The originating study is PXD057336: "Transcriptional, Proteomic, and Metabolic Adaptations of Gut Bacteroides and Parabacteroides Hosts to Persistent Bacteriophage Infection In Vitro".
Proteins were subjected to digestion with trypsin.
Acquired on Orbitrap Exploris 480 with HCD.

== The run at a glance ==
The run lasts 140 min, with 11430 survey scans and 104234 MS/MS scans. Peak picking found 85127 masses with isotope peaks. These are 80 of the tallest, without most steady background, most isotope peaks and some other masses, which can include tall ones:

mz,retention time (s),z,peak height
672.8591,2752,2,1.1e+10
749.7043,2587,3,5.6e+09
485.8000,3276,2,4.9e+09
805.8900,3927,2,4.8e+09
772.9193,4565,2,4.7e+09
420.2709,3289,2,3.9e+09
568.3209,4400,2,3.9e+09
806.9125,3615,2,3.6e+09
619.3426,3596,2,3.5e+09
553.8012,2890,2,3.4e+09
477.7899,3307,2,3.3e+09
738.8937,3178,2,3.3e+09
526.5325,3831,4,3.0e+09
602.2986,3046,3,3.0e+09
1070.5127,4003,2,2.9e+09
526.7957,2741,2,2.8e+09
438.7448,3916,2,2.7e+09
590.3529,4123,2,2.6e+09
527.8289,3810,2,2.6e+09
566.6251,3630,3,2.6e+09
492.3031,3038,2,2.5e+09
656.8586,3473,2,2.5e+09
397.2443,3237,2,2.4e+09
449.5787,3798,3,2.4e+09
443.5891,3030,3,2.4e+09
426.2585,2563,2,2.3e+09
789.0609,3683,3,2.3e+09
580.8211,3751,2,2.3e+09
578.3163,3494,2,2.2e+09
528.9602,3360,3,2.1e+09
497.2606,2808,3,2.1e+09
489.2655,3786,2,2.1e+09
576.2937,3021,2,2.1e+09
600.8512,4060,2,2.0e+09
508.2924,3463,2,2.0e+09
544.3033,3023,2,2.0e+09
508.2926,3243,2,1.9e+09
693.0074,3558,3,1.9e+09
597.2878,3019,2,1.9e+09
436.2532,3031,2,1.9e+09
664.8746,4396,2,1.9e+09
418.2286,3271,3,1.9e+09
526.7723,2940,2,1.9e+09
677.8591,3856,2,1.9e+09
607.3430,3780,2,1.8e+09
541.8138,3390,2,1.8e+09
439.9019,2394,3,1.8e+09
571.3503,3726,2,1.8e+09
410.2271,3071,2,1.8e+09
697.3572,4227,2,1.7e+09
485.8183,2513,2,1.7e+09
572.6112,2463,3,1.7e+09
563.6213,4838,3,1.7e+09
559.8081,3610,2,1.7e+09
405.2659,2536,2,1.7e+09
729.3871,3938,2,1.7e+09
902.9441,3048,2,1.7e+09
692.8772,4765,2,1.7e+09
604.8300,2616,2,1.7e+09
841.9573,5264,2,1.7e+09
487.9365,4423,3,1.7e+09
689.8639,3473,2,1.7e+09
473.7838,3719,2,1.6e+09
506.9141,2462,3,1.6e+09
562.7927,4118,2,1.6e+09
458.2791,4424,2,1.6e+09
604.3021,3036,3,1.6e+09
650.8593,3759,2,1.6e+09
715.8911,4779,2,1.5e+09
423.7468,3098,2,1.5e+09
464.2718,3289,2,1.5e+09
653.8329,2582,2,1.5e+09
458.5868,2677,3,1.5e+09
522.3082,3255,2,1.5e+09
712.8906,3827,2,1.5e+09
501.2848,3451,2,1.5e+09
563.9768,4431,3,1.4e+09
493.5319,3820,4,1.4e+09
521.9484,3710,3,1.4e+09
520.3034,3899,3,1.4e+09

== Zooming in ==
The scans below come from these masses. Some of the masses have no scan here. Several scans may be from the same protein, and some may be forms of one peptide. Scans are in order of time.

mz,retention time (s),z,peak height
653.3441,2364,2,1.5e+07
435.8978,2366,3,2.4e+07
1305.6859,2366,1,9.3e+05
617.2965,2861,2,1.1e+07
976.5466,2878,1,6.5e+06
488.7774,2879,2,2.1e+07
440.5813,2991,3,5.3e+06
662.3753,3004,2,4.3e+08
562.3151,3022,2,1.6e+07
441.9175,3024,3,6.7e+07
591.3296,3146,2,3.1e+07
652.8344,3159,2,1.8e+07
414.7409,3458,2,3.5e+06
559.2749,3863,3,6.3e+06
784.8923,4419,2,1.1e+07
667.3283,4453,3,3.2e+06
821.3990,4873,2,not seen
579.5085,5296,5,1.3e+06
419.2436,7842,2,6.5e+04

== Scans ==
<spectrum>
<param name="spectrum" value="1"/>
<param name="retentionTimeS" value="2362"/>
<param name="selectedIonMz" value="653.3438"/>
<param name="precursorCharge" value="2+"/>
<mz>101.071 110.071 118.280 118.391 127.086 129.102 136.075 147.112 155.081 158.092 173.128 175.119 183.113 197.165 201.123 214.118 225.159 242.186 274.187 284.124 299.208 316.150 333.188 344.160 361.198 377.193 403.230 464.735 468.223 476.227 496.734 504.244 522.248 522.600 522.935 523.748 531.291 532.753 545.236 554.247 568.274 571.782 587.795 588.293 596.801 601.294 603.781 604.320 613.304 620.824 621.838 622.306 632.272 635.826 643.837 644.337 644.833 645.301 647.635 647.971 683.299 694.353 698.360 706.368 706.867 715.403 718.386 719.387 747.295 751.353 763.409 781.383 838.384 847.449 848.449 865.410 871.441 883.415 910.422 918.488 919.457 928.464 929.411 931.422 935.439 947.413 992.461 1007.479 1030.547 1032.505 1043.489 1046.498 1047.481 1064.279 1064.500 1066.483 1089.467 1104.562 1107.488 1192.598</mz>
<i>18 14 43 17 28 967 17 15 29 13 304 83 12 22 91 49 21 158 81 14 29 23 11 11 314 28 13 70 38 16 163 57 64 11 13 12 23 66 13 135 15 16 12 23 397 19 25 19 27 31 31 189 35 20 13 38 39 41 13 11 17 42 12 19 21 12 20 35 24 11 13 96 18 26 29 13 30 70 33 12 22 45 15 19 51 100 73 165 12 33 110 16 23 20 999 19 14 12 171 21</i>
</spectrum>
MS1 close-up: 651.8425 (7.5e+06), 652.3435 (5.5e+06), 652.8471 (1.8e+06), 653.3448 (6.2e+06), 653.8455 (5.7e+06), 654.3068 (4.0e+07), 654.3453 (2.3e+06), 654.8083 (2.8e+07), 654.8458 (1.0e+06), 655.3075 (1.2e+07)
Top hit: IKGPESYQEVR
Probability correct: 99%
From: Foldase protein PrsA 3 (prsA3, A0A6N2XH21, Bacteroides intestinalis)
Assigned peaks:
mz,ion
175.119,y1+
274.187,y2+
403.230,y3+
531.291,y4+
694.353,y5+
781.383,y6+
910.422,y7+
1007.479,y8+
504.244,y8++
1064.500,y9+
532.753,y9++
1192.598,y10+
596.801,y10++
242.186,b2+
299.208,b3+
1032.505,b9+
158.092,y1-NH3+
1046.498,y9-H2O+
1047.481,y9-NH3+
523.748,y9-H2O++
587.795,y10-H2O++
588.293,y10-NH3++
225.159,b2-NH3+
644.337,p-H2O++
644.833,p-NH3++
284.124,internal GPE
101.071,immonium Q
136.075,immonium Y

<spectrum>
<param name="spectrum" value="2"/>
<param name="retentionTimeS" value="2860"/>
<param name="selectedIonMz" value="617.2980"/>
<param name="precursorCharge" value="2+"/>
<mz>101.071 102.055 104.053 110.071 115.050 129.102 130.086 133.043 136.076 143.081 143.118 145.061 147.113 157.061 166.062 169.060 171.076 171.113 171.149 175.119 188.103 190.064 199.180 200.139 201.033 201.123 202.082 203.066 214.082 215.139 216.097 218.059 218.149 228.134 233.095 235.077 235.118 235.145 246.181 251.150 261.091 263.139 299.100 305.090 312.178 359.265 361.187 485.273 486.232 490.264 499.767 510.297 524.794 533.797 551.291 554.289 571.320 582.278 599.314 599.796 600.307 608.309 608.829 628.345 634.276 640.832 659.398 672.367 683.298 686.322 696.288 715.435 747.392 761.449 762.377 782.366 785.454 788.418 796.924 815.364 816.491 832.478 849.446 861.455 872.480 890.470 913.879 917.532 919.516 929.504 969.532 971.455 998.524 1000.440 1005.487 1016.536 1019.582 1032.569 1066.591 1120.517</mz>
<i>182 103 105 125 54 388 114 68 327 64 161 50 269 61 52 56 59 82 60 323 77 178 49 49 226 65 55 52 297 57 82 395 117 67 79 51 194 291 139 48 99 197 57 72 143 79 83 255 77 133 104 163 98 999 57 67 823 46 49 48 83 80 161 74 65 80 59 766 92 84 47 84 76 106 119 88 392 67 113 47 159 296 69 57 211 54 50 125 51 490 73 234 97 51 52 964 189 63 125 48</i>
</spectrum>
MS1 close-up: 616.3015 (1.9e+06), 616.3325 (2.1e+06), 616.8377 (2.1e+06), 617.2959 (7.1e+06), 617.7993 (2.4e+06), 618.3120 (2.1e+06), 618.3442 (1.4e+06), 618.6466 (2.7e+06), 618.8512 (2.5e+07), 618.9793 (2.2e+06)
Top hit: GC(cam)SGSITPLGER
Probability correct: 99%
From: Multiple inositol polyphosphate phosphatase 1 (BILFYP9_01694, A0A6N2TTY6, Bacteroides intestinalis)
Assigned peaks:
mz,ion
175.119,y1+
571.320,y5+
672.367,y6+
785.454,y7+
872.480,y8+
929.504,y9+
1016.536,y10+
218.059,b2+
305.090,b3+
554.289,y5-NH3+
998.524,y10-H2O+
499.767,y10-H2O++
190.064,a2+
102.055,immonium E
133.043,immonium C(cam)
Further peaks fit a co-eluting peptide: GGSDTTNEIIVK, charge 2, m/z 617.32; its peaks: b2+ 115.050, y1+ 147.113, b3+ 202.082, y2+ 246.181, y3+ 359.265, y6+ 715.435, y8+ 917.532

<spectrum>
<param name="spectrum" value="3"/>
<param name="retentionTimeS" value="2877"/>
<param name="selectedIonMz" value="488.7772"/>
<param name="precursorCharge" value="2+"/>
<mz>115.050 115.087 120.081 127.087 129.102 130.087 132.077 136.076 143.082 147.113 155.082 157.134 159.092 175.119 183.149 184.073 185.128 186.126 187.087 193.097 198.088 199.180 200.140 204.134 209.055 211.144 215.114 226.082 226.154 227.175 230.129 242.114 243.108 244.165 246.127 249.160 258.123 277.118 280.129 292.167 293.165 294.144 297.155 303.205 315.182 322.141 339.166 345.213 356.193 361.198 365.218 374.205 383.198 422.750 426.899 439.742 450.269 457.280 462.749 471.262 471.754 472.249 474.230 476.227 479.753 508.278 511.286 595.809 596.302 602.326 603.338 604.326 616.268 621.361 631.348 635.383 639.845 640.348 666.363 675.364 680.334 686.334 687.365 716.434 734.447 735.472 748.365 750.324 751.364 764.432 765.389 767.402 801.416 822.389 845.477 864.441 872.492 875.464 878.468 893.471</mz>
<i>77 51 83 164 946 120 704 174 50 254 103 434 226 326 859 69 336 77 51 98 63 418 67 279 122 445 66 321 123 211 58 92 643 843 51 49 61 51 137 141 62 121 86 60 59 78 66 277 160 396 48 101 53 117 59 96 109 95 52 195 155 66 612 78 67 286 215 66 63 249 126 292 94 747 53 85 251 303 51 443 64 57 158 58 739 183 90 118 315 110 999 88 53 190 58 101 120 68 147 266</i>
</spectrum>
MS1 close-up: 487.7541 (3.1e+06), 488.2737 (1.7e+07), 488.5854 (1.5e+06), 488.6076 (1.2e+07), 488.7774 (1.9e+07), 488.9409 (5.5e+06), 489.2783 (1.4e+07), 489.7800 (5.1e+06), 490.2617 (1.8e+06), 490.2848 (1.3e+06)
Top hit: NQIIYTPK
Probability correct: 99%
From: TonB-dependent receptor (DWX27_21235, A0AAQ0LJZ1, Bacteroides intestinalis)
Assigned peaks:
mz,ion
147.113,y1+
244.165,y2+
345.213,y3+
508.278,y4+
621.361,y5+
734.447,y6+
243.108,b2+
356.193,b3+
129.102,y1-H2O+
130.087,y1-NH3+
226.154,y2-H2O+
246.127,y4-NH3++
716.434,y6-H2O+
845.477,y7-NH3+
422.750,y7-H2O++
226.082,b2-NH3+
339.166,b3-NH3+
215.114,a2+
136.076,immonium Y
Further peaks fit a co-eluting peptide: LAAWKEEGKFVGK, charge 3, m/z 488.28; its peaks: b2+ 185.128, y2+ 204.134, y3+ 303.205, y4+ 450.269, y6+ 635.383, y7+ 764.432, y8+ 893.471

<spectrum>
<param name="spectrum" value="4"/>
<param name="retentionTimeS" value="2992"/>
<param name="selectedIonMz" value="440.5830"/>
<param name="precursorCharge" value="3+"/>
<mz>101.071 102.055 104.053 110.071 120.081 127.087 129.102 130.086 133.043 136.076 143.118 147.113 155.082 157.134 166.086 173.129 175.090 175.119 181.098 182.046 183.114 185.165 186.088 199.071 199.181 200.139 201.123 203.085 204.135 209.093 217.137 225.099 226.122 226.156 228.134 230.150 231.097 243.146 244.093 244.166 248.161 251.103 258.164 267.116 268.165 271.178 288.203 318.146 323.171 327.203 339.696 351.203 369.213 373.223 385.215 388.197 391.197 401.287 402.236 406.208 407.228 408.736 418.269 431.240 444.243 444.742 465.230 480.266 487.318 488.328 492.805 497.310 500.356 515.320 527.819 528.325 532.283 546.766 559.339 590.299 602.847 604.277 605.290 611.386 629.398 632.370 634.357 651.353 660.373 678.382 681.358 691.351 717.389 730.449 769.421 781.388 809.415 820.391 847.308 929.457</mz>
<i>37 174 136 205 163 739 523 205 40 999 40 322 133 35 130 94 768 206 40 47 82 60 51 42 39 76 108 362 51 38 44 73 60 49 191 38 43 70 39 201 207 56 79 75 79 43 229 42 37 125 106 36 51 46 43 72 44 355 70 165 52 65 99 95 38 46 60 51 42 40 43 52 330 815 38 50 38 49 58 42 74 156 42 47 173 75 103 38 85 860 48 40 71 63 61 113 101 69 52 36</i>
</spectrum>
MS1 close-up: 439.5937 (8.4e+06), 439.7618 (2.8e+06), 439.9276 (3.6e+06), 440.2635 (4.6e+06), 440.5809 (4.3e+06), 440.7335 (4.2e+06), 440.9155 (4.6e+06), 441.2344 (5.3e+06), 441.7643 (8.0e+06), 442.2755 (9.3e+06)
Top hit: NKYPSTEVILR
Probability correct: 99%
From: XRE family transcriptional regulator (DWX27_05415, A0A415MZT1, Bacteroides intestinalis)
Assigned peaks:
mz,ion
175.119,y1+
288.203,y2+
401.287,y3+
500.356,y4+
629.398,y5+
730.449,y6+
243.146,b2+
406.208,b3+
590.299,b5+
691.351,b6+
820.391,b7+
271.178,y2-NH3+
611.386,y5-H2O+
226.122,b2-NH3+
388.197,b3-H2O+
660.373,p++
102.055,immonium E
136.076,immonium Y

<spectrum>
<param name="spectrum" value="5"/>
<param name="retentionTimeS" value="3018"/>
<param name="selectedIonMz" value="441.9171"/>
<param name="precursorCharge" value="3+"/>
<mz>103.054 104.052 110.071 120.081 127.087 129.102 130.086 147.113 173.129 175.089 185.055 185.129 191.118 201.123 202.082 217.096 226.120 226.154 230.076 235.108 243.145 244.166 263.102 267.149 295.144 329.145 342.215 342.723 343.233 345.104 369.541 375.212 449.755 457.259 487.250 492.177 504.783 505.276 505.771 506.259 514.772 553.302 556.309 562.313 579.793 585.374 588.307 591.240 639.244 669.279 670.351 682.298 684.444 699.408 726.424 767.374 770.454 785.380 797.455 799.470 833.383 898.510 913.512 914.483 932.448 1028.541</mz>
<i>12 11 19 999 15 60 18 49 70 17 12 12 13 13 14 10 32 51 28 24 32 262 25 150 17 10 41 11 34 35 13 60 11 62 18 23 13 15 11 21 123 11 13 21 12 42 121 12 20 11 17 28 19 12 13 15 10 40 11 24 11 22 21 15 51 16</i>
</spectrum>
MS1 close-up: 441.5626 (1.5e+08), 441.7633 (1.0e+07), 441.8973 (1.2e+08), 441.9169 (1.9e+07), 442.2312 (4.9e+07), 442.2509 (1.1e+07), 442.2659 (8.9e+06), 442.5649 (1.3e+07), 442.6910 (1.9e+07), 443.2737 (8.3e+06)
Top hit: SLPQTATSHLLR
Probability correct: 70%
Lower-ranked matches: LNRYYGTLVPK - 5%; something unlisted - 25%
More than one sequence is compatible with the scan.
From: Foldase protein PrsA 3 (prsA3, A0A6N2XH21, Bacteroides intestinalis), if the peptide is right
Assigned peaks under the best match:
mz,ion
726.424,y6+
797.455,y7+
898.510,y8+
449.755,y8++
562.313,y10++
375.212,y10+++
201.123,b2+
504.783,y9-H2O++
505.276,y9-NH3++
553.302,y10-H2O++
173.129,a2+
110.071,immonium H
Further peaks fit a co-eluting peptide: FFDNDVNKVPK, charge 3, m/z 441.56; its peaks: y1+ 147.113, y2+ 244.166, b2+ 295.144, y3+ 343.233, y5+ 585.374, b5+ 639.244, y7+ 799.470, y8+ 913.512, y9+ 1028.541

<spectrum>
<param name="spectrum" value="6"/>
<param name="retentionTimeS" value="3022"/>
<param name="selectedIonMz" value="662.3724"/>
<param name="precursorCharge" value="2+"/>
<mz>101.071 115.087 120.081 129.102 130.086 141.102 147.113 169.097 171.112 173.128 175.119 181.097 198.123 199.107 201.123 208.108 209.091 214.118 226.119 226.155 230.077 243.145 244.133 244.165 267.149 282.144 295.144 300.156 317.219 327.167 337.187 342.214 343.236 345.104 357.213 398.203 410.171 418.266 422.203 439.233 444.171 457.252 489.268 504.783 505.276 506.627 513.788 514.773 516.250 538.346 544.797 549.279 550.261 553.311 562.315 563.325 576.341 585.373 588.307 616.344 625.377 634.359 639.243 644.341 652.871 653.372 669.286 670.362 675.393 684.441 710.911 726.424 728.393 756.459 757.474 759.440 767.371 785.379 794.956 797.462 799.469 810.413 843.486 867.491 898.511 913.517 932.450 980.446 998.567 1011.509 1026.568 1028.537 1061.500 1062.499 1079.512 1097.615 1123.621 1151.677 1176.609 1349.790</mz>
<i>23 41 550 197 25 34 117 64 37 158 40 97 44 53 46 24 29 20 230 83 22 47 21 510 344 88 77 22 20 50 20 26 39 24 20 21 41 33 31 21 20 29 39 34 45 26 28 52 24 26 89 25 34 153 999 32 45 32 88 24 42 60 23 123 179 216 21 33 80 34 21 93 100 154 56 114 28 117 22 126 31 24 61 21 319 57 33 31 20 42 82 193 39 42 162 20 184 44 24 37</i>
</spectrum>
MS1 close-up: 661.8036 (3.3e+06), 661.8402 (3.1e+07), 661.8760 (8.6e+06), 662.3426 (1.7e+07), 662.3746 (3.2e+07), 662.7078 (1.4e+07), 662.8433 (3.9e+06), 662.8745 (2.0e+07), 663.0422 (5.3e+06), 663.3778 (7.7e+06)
Top hit: SLPQTATSHLLR
Probability correct: 99%
From: Foldase protein PrsA 3 (prsA3, A0A6N2XH21, Bacteroides intestinalis)
Assigned peaks:
mz,ion
175.119,y1+
538.346,y4+
625.377,y5+
726.424,y6+
797.462,y7+
898.511,y8+
1026.568,y9+
513.788,y9++
1123.621,y10+
562.315,y10++
201.123,b2+
504.783,y9-H2O++
505.276,y9-NH3++
553.311,y10-H2O++
173.128,a2+
653.372,p-H2O++
327.167,internal PQT
398.203,internal PQTA
439.233,internal TSHL
101.071,immonium Q
Further peaks fit a co-eluting peptide: FFDNDVNKVPK, charge 2, m/z 661.84; its peaks: y1+ 147.113, y2+ 244.165, b2+ 295.144, y3+ 343.236, b3+ 410.171, y5+ 585.373, b5+ 639.243, y6+ 684.441, y7+ 799.469, b8+ 980.446, y9+ 1028.537, b9+ 1079.512

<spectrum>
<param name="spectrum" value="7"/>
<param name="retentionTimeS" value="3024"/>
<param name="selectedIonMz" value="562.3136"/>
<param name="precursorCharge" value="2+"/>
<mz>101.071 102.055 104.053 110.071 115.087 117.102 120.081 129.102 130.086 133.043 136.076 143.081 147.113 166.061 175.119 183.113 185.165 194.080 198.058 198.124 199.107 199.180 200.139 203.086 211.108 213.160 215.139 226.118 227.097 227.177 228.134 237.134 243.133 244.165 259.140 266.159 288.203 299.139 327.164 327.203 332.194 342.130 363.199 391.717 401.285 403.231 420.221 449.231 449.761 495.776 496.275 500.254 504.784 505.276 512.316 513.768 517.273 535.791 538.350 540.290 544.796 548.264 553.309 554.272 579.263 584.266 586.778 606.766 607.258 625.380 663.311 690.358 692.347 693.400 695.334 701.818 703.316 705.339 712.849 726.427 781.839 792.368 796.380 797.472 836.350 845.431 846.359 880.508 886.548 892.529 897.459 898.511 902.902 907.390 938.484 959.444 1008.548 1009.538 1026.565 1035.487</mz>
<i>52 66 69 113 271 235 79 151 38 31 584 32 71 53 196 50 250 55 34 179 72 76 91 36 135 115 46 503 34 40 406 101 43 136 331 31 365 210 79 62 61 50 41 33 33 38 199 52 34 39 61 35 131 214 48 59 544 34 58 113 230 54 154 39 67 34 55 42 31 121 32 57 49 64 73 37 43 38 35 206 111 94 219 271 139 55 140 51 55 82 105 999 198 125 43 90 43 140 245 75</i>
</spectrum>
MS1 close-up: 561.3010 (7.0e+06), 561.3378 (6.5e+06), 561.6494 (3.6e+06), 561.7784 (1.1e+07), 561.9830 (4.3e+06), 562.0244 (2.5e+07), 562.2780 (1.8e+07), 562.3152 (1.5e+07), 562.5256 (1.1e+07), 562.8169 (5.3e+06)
Against scan 6, the neutral mass is about 200.12 Da lighter. The peaks in common include scan 6's y1+, y4+, y5+, y6+, y7+, y8+ and y9+.
Top hit: PQTATSHLLR
Probability correct: 99%
From: Foldase protein PrsA 3 (prsA3, A0A6N2XH21, Bacteroides intestinalis)
Assigned peaks:
mz,ion
175.119,y1+
288.203,y2+
401.285,y3+
538.350,y4+
625.380,y5+
726.427,y6+
797.472,y7+
898.511,y8+
449.761,y8++
1026.565,y9+
226.118,b2+
327.164,b3+
880.508,y8-H2O+
1008.548,y9-H2O+
1009.538,y9-NH3+
504.784,y9-H2O++
505.276,y9-NH3++
705.339,b7-H2O+
198.124,a2+
553.309,p-H2O++
101.071,immonium Q
110.071,immonium H

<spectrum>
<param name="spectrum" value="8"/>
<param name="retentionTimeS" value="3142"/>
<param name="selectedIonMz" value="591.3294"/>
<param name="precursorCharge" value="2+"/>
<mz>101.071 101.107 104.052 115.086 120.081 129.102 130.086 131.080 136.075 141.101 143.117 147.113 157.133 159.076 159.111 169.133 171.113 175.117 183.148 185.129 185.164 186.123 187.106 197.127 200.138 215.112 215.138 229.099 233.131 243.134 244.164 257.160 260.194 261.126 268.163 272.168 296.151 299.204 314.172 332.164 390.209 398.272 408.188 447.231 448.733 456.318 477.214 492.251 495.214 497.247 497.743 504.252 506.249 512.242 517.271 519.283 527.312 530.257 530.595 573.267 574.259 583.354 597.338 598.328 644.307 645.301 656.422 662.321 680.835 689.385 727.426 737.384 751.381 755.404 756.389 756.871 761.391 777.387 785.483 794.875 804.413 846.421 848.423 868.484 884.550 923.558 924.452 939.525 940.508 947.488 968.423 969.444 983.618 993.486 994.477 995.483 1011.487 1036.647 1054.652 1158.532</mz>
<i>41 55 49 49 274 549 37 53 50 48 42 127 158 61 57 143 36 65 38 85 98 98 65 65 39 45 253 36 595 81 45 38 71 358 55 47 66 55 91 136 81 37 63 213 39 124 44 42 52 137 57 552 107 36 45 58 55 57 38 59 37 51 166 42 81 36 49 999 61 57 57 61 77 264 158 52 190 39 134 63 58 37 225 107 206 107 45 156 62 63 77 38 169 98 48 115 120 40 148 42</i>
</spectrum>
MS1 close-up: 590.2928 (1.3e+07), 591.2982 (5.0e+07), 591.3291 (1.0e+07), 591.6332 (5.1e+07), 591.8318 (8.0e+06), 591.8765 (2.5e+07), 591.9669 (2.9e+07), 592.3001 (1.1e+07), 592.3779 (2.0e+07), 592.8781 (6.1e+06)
Top hit: EIALGTPANAPK
Probability correct: 90%
From: XRE family transcriptional regulator (DWX27_05415, A0A415MZT1, Bacteroides intestinalis)
Assigned peaks:
mz,ion
147.113,y1+
244.164,y2+
597.338,y6+
755.404,y8+
868.484,y9+
939.525,y10+
243.134,b2+
314.172,b3+
129.102,y1-H2O+
130.086,y1-NH3+
737.384,y8-H2O+
215.138,a2+
101.107,immonium K
Further peaks fit a co-eluting peptide: M(ox)LAGKPYFSVASGGGTGR, charge 3, m/z 591.30; its peaks: y1+ 175.117, b2+ 261.126, b3+ 332.164, y4+ 390.209, y5+ 447.231, y6+ 504.252, y8+ 662.321, y9+ 761.391, y10+ 848.423, y11+ 995.483

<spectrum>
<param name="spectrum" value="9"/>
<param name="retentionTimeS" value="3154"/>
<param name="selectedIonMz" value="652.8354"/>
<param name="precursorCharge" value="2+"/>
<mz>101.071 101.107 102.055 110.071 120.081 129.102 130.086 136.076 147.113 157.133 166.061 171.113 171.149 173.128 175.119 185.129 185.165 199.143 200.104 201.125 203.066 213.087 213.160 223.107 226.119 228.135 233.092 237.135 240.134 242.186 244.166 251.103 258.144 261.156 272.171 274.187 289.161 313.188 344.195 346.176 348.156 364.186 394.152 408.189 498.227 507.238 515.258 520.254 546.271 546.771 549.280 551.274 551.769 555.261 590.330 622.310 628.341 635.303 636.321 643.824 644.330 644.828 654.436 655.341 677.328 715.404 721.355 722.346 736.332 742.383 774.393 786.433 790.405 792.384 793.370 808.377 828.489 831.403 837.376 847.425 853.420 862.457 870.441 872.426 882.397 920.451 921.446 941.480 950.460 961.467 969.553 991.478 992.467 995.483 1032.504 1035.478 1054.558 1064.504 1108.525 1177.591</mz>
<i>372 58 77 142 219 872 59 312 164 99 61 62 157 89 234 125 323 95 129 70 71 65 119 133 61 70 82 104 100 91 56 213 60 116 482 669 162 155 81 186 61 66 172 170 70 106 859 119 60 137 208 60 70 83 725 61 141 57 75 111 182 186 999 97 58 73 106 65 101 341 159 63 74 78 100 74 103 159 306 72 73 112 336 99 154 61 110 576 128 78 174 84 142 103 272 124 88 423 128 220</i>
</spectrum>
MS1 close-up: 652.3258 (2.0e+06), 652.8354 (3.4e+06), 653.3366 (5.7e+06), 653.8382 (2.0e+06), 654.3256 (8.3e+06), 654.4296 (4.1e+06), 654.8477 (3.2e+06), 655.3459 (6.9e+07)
Top hit: YSIAQNIPENR
Probability correct: 99%
From: TonB-dependent receptor (DWX27_21235, A0AAQ0LJZ1, Bacteroides intestinalis)
Assigned peaks:
mz,ion
175.119,y1+
289.161,y2+
515.258,y4+
628.341,y5+
742.383,y6+
870.441,y7+
941.480,y8+
1054.558,y9+
251.103,b2+
364.186,b3+
677.328,b6+
790.405,b7+
498.227,y4-NH3+
853.420,y7-NH3+
233.092,b2-H2O+
346.176,b3-H2O+
223.107,a2+
643.824,p-H2O++
313.188,internal IAQ
101.071,immonium Q
102.055,immonium E
136.076,immonium Y

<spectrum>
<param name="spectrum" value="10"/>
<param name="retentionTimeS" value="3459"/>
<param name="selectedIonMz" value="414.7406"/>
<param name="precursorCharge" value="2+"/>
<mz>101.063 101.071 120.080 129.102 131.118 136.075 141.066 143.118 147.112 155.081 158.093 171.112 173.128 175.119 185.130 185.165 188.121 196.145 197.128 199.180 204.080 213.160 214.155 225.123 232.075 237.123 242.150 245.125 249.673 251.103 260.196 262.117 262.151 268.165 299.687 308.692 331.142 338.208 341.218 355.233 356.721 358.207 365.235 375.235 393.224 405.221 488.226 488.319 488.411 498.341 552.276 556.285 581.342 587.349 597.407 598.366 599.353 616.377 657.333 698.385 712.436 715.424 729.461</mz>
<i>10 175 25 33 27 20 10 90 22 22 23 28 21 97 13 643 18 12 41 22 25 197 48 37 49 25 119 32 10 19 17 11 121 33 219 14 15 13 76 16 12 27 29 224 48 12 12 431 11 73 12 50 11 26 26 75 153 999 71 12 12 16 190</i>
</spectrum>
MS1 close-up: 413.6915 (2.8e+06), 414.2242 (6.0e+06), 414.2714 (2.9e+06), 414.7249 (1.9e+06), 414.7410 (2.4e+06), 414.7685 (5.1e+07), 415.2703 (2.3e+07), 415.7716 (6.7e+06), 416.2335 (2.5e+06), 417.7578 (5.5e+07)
Top hit: C(cam)AVPLLR
Probability correct: 85%
Lower-ranked matches: something unlisted - 15%
From: Multiple inositol polyphosphate phosphatase 1 (BILFYP9_01694, A0A6N2TTY6, Bacteroides intestinalis)
Assigned peaks:
mz,ion
175.119,y1+
498.341,y4+
249.673,y4++
597.407,y5+
232.075,b2+
331.142,b3+
158.093,y1-NH3+
204.080,a2+
Further peaks fit a co-eluting peptide: VLQILSR, charge 2, m/z 414.77; its peaks: b2+ 213.160, y2+ 262.151, b3+ 341.218, y3+ 375.235, y4+ 488.319, y5+ 616.377, y6+ 729.461

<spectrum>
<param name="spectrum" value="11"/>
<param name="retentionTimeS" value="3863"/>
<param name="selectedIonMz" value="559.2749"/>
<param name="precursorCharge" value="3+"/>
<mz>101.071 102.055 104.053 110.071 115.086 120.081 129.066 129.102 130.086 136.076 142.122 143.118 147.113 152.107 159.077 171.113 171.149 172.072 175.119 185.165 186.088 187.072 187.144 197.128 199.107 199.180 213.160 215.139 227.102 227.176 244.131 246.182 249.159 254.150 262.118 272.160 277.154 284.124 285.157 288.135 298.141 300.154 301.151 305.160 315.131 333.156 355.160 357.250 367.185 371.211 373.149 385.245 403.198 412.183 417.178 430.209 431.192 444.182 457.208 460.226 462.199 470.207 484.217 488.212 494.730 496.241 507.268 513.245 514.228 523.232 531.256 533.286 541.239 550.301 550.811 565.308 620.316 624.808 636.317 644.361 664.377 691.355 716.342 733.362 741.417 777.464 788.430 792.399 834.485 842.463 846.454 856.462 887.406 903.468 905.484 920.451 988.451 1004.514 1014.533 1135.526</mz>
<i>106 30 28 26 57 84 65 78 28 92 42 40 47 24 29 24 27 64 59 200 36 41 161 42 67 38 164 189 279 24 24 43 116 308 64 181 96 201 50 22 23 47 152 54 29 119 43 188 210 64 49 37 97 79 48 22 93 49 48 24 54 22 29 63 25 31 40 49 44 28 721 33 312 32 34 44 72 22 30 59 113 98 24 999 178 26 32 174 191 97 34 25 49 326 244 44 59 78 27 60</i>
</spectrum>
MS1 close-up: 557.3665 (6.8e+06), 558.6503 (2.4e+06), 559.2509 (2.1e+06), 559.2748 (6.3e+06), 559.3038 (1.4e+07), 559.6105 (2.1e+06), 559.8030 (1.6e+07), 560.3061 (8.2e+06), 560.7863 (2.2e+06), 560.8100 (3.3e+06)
Top hit: GAGEILFTSMNHDGVK
Probability correct: 90%
From: Imidazole glycerol phosphate synthase subunit HisF (hisF, A0AB37MBK7, Bacteroides intestinalis)
Assigned peaks:
mz,ion
147.113,y1+
246.182,y2+
152.107,y3++
887.406,y8+
988.451,y9+
494.730,y9++
1135.526,y10+
624.808,y11++
129.066,b2+
186.088,b3+
315.131,b4+
129.102,y1-H2O+
130.086,y1-NH3+
101.071,a2+
102.055,immonium E
104.053,immonium M
110.071,immonium H
120.081,immonium F
Further peaks fit a co-eluting peptide: VILTASGGPFR, charge 2, m/z 559.32; its peaks: y1+ 175.119, b2+ 213.160, y5+ 533.286, y6+ 620.316, y7+ 691.355, y8+ 792.399, y9+ 905.484

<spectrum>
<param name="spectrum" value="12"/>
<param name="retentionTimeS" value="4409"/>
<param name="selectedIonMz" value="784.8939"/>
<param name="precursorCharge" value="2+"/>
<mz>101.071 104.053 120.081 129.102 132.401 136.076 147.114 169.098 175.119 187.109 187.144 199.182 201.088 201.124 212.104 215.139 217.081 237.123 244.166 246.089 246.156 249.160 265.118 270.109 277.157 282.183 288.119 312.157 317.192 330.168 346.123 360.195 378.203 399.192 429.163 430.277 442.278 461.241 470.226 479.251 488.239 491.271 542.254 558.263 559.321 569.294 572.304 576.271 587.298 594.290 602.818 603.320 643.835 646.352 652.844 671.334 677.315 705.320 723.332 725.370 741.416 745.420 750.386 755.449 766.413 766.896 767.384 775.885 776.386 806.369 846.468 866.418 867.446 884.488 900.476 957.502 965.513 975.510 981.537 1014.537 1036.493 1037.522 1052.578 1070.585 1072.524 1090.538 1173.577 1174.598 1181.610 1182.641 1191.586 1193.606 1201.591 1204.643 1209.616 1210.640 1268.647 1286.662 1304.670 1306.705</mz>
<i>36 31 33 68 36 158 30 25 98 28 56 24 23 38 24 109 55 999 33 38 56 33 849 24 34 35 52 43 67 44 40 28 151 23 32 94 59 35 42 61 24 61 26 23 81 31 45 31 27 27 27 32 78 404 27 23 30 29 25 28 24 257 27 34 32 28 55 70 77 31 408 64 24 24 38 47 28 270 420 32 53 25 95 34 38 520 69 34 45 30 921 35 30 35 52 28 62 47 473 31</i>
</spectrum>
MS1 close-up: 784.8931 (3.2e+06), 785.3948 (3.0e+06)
Top hit: TYLTDETVSELAAR
Probability correct: 99%
From: Foldase protein PrsA 3 (prsA3, A0A6N2XH21, Bacteroides intestinalis)
Assigned peaks:
mz,ion
175.119,y1+
246.156,y2+
317.192,y3+
430.277,y4+
559.321,y5+
646.352,y6+
745.420,y7+
846.468,y8+
975.510,y9+
1090.538,y10+
1191.586,y11+
1304.670,y12+
652.844,y12++
265.118,b2+
378.203,b3+
479.251,b4+
957.502,y9-H2O+
1072.524,y10-H2O+
1173.577,y11-H2O+
1286.662,y12-H2O+
643.835,y12-H2O++
725.370,y13-H2O++
360.195,b3-H2O+
461.241,b4-H2O+
576.271,b5-H2O+
237.123,a2+
775.885,p-H2O++
776.386,p-NH3++
169.098,internal VS-H2O
187.109,internal VS
187.144,internal LT-CO
201.124,internal TV
215.139,internal LT
217.081,internal TD
249.160,internal YL-CO
277.157,internal YL
312.157,internal LTD-H2O
330.168,internal LTD
346.123,internal TDE
136.076,immonium Y

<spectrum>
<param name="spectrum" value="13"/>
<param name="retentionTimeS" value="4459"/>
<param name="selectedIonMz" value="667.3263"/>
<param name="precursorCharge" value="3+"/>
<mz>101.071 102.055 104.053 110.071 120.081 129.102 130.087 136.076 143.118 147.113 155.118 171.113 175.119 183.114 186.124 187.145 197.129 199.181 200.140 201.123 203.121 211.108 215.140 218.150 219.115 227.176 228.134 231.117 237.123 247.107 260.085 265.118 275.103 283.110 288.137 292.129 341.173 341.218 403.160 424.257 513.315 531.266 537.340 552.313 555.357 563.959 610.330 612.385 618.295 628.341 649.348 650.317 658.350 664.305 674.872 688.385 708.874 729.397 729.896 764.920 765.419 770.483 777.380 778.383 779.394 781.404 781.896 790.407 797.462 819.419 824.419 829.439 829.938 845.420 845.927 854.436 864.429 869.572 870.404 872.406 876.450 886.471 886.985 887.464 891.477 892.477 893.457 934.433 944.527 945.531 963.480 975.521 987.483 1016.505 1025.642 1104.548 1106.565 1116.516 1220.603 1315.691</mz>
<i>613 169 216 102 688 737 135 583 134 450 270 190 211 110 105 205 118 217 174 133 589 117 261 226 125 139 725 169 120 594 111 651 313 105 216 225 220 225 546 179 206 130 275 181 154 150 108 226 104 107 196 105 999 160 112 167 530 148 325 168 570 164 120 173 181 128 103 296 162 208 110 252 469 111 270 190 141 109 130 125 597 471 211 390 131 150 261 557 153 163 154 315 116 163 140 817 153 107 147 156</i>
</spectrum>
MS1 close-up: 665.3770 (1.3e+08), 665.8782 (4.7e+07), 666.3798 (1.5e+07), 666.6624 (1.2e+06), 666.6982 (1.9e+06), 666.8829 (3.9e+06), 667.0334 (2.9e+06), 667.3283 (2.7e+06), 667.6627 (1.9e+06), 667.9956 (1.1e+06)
Top hit: EYQYTPDKVGMDELLAK
Probability correct: 99%
From: Foldase protein PrsA 3 (prsA3, A0A6N2XH21, Bacteroides intestinalis)
Assigned peaks:
mz,ion
147.113,y1+
218.150,y2+
688.385,y6+
876.450,y8+
975.521,y9+
552.313,y10++
1315.691,y12+
658.350,y12++
708.874,y13++
790.407,y14++
854.436,y15++
129.102,y1-H2O+
130.087,y1-NH3+
200.140,y2-H2O+
201.123,y2-NH3+
649.348,y12-H2O++
781.404,y14-H2O++
781.896,y14-NH3++
845.927,y15-NH3++
275.103,b2-H2O+
403.160,b3-H2O+
102.055,a1+
265.118,a2+
288.137,internal VGM
101.071,immonium Q
104.053,immonium M
136.076,immonium Y
Further peaks fit a co-eluting peptide: LNIEAGGGVDKFGQPILNR, charge 3, m/z 666.70; its peaks: y1+ 175.119, b2+ 228.134, b3+ 341.218, y5+ 612.385, y7+ 797.462, y8+ 944.527

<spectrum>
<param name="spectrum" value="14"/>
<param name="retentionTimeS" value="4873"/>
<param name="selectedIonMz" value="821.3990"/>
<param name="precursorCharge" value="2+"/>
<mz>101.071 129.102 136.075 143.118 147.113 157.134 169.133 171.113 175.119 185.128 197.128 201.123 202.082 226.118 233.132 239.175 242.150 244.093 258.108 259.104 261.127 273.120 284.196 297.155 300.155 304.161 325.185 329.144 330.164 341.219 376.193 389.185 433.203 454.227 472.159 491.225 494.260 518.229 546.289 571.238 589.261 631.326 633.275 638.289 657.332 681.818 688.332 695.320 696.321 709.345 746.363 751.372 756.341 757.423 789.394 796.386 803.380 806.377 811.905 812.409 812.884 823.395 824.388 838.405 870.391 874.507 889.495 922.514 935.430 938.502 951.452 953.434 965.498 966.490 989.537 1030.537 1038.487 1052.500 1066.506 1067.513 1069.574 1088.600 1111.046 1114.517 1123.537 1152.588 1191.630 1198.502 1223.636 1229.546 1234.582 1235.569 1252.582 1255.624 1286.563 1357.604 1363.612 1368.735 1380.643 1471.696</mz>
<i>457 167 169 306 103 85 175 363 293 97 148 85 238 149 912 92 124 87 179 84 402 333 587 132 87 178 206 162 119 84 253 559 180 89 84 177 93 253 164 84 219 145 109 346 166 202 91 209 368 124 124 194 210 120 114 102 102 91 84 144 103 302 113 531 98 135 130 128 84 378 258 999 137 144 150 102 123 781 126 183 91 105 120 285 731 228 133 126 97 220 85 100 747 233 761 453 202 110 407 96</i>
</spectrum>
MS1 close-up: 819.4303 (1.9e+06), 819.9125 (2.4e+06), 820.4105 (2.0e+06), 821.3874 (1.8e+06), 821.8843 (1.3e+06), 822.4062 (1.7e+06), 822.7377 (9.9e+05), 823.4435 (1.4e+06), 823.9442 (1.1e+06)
Top hit: GLLAGDYQNYLEER picked at isotope +1
Probability correct: 99%
From: Foldase protein PrsA 3 (prsA3, A0A6N2XH21, Bacteroides intestinalis)
Assigned peaks:
mz,ion
175.119,y1+
304.161,y2+
433.203,y3+
546.289,y4+
709.345,y5+
823.395,y6+
951.452,y7+
1114.517,y8+
1229.546,y9+
1286.563,y10+
1357.604,y11+
171.113,b2+
284.196,b3+
143.118,a2+
242.150,internal LAG
244.093,internal AGD
101.071,immonium Q
136.075,immonium Y

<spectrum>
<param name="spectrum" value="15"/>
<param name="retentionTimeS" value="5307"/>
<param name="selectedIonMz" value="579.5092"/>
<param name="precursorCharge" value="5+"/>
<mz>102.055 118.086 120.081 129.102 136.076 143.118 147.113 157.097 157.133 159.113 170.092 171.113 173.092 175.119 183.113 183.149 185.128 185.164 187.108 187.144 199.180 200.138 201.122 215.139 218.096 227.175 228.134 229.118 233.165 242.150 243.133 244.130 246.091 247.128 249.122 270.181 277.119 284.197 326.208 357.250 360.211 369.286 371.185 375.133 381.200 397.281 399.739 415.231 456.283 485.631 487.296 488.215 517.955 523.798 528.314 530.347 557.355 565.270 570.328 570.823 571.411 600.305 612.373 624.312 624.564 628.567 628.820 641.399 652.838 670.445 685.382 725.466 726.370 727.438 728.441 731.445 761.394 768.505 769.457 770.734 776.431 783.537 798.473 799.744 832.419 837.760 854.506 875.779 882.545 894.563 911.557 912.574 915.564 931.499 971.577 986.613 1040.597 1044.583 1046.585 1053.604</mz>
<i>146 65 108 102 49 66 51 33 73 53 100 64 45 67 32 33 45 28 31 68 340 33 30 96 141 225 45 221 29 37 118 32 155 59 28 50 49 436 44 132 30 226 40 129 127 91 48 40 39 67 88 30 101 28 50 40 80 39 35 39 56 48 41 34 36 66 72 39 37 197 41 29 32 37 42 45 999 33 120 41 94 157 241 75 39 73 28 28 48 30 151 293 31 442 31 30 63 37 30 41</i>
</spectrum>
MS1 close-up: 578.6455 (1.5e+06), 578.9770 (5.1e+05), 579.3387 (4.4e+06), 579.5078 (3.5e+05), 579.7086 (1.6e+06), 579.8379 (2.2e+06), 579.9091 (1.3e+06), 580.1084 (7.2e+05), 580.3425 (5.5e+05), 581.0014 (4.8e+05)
Top hit: no reliable match
Some peaks fit a peptide that may have been co-isolated: IIGLPVAGFDR, charge 2, m/z 579.34; its peaks: y1+ 175.119, b2+ 227.175, b3+ 284.197, b4+ 397.281, y5+ 565.270, y7+ 761.394, y9+ 931.499, y10+ 1044.583

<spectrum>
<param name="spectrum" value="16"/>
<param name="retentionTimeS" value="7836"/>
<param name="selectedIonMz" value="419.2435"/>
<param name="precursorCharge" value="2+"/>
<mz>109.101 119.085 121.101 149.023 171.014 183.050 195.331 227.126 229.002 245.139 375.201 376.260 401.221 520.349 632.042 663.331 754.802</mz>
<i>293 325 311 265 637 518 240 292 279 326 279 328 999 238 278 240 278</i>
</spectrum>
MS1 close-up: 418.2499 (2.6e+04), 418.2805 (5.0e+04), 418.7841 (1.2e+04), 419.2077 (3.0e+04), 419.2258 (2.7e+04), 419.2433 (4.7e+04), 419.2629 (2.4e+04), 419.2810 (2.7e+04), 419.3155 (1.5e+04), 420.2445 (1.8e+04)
Top hit: no reliable match

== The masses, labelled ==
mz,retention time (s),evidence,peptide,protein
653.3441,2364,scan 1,IKGPESYQEVR,prsA3
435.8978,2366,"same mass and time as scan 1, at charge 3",IKGPESYQEVR,prsA3
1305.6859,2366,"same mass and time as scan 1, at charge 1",IKGPESYQEVR,prsA3
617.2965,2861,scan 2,GC(cam)SGSITPLGER,Multiple inositol polyphosphate phosphatase 1 (A0A6N2TTY6)
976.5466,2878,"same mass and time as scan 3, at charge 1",NQIIYTPK,TonB-dependent receptor (A0AAQ0LJZ1)
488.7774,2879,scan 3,NQIIYTPK,TonB-dependent receptor (A0AAQ0LJZ1)
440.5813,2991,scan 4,NKYPSTEVILR,XRE family transcriptional regulator (A0A415MZT1)
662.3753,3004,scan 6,SLPQTATSHLLR,prsA3
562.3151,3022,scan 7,PQTATSHLLR,prsA3
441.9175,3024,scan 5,SLPQTATSHLLR (uncertain),"prsA3, if the peptide is right"
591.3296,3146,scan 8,EIALGTPANAPK,XRE family transcriptional regulator (A0A415MZT1)
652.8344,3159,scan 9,YSIAQNIPENR,TonB-dependent receptor (A0AAQ0LJZ1)
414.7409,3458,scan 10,C(cam)AVPLLR,Multiple inositol polyphosphate phosphatase 1 (A0A6N2TTY6)
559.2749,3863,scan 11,GAGEILFTSMNHDGVK,hisF
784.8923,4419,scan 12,TYLTDETVSELAAR,prsA3
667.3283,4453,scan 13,EYQYTPDKVGMDELLAK,prsA3
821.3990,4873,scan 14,GLLAGDYQNYLEER picked at isotope +1,prsA3
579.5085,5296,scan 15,unlabelled,-
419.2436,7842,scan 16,unlabelled,-

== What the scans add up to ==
- Scans 1, 6, 7, 12, 13 and 14: 6 peptides of Foldase protein PrsA 3 (prsA3, A0A6N2XH21, Bacteroides intestinalis). These scans cover residues 98-111, 134-145, 257-273 and 465-489 of its 513 residues. Scan 5 may belong here too.
- Scans 2 and 10: 2 peptides of Multiple inositol polyphosphate phosphatase 1 (BILFYP9_01694, A0A6N2TTY6, Bacteroides intestinalis). These scans cover residues 107-118 and 291-297 of its 413 residues.
- Scans 3 and 9: 2 peptides of TonB-dependent receptor (DWX27_21235, A0AAQ0LJZ1, Bacteroides intestinalis). These scans cover residues 569-576 and 603-613 of its 670 residues.
- Scans 4 and 8: 2 peptides of XRE family transcriptional regulator (DWX27_05415, A0A415MZT1, Bacteroides intestinalis). These scans cover residues 40-50 and 109-120 of its 156 residues.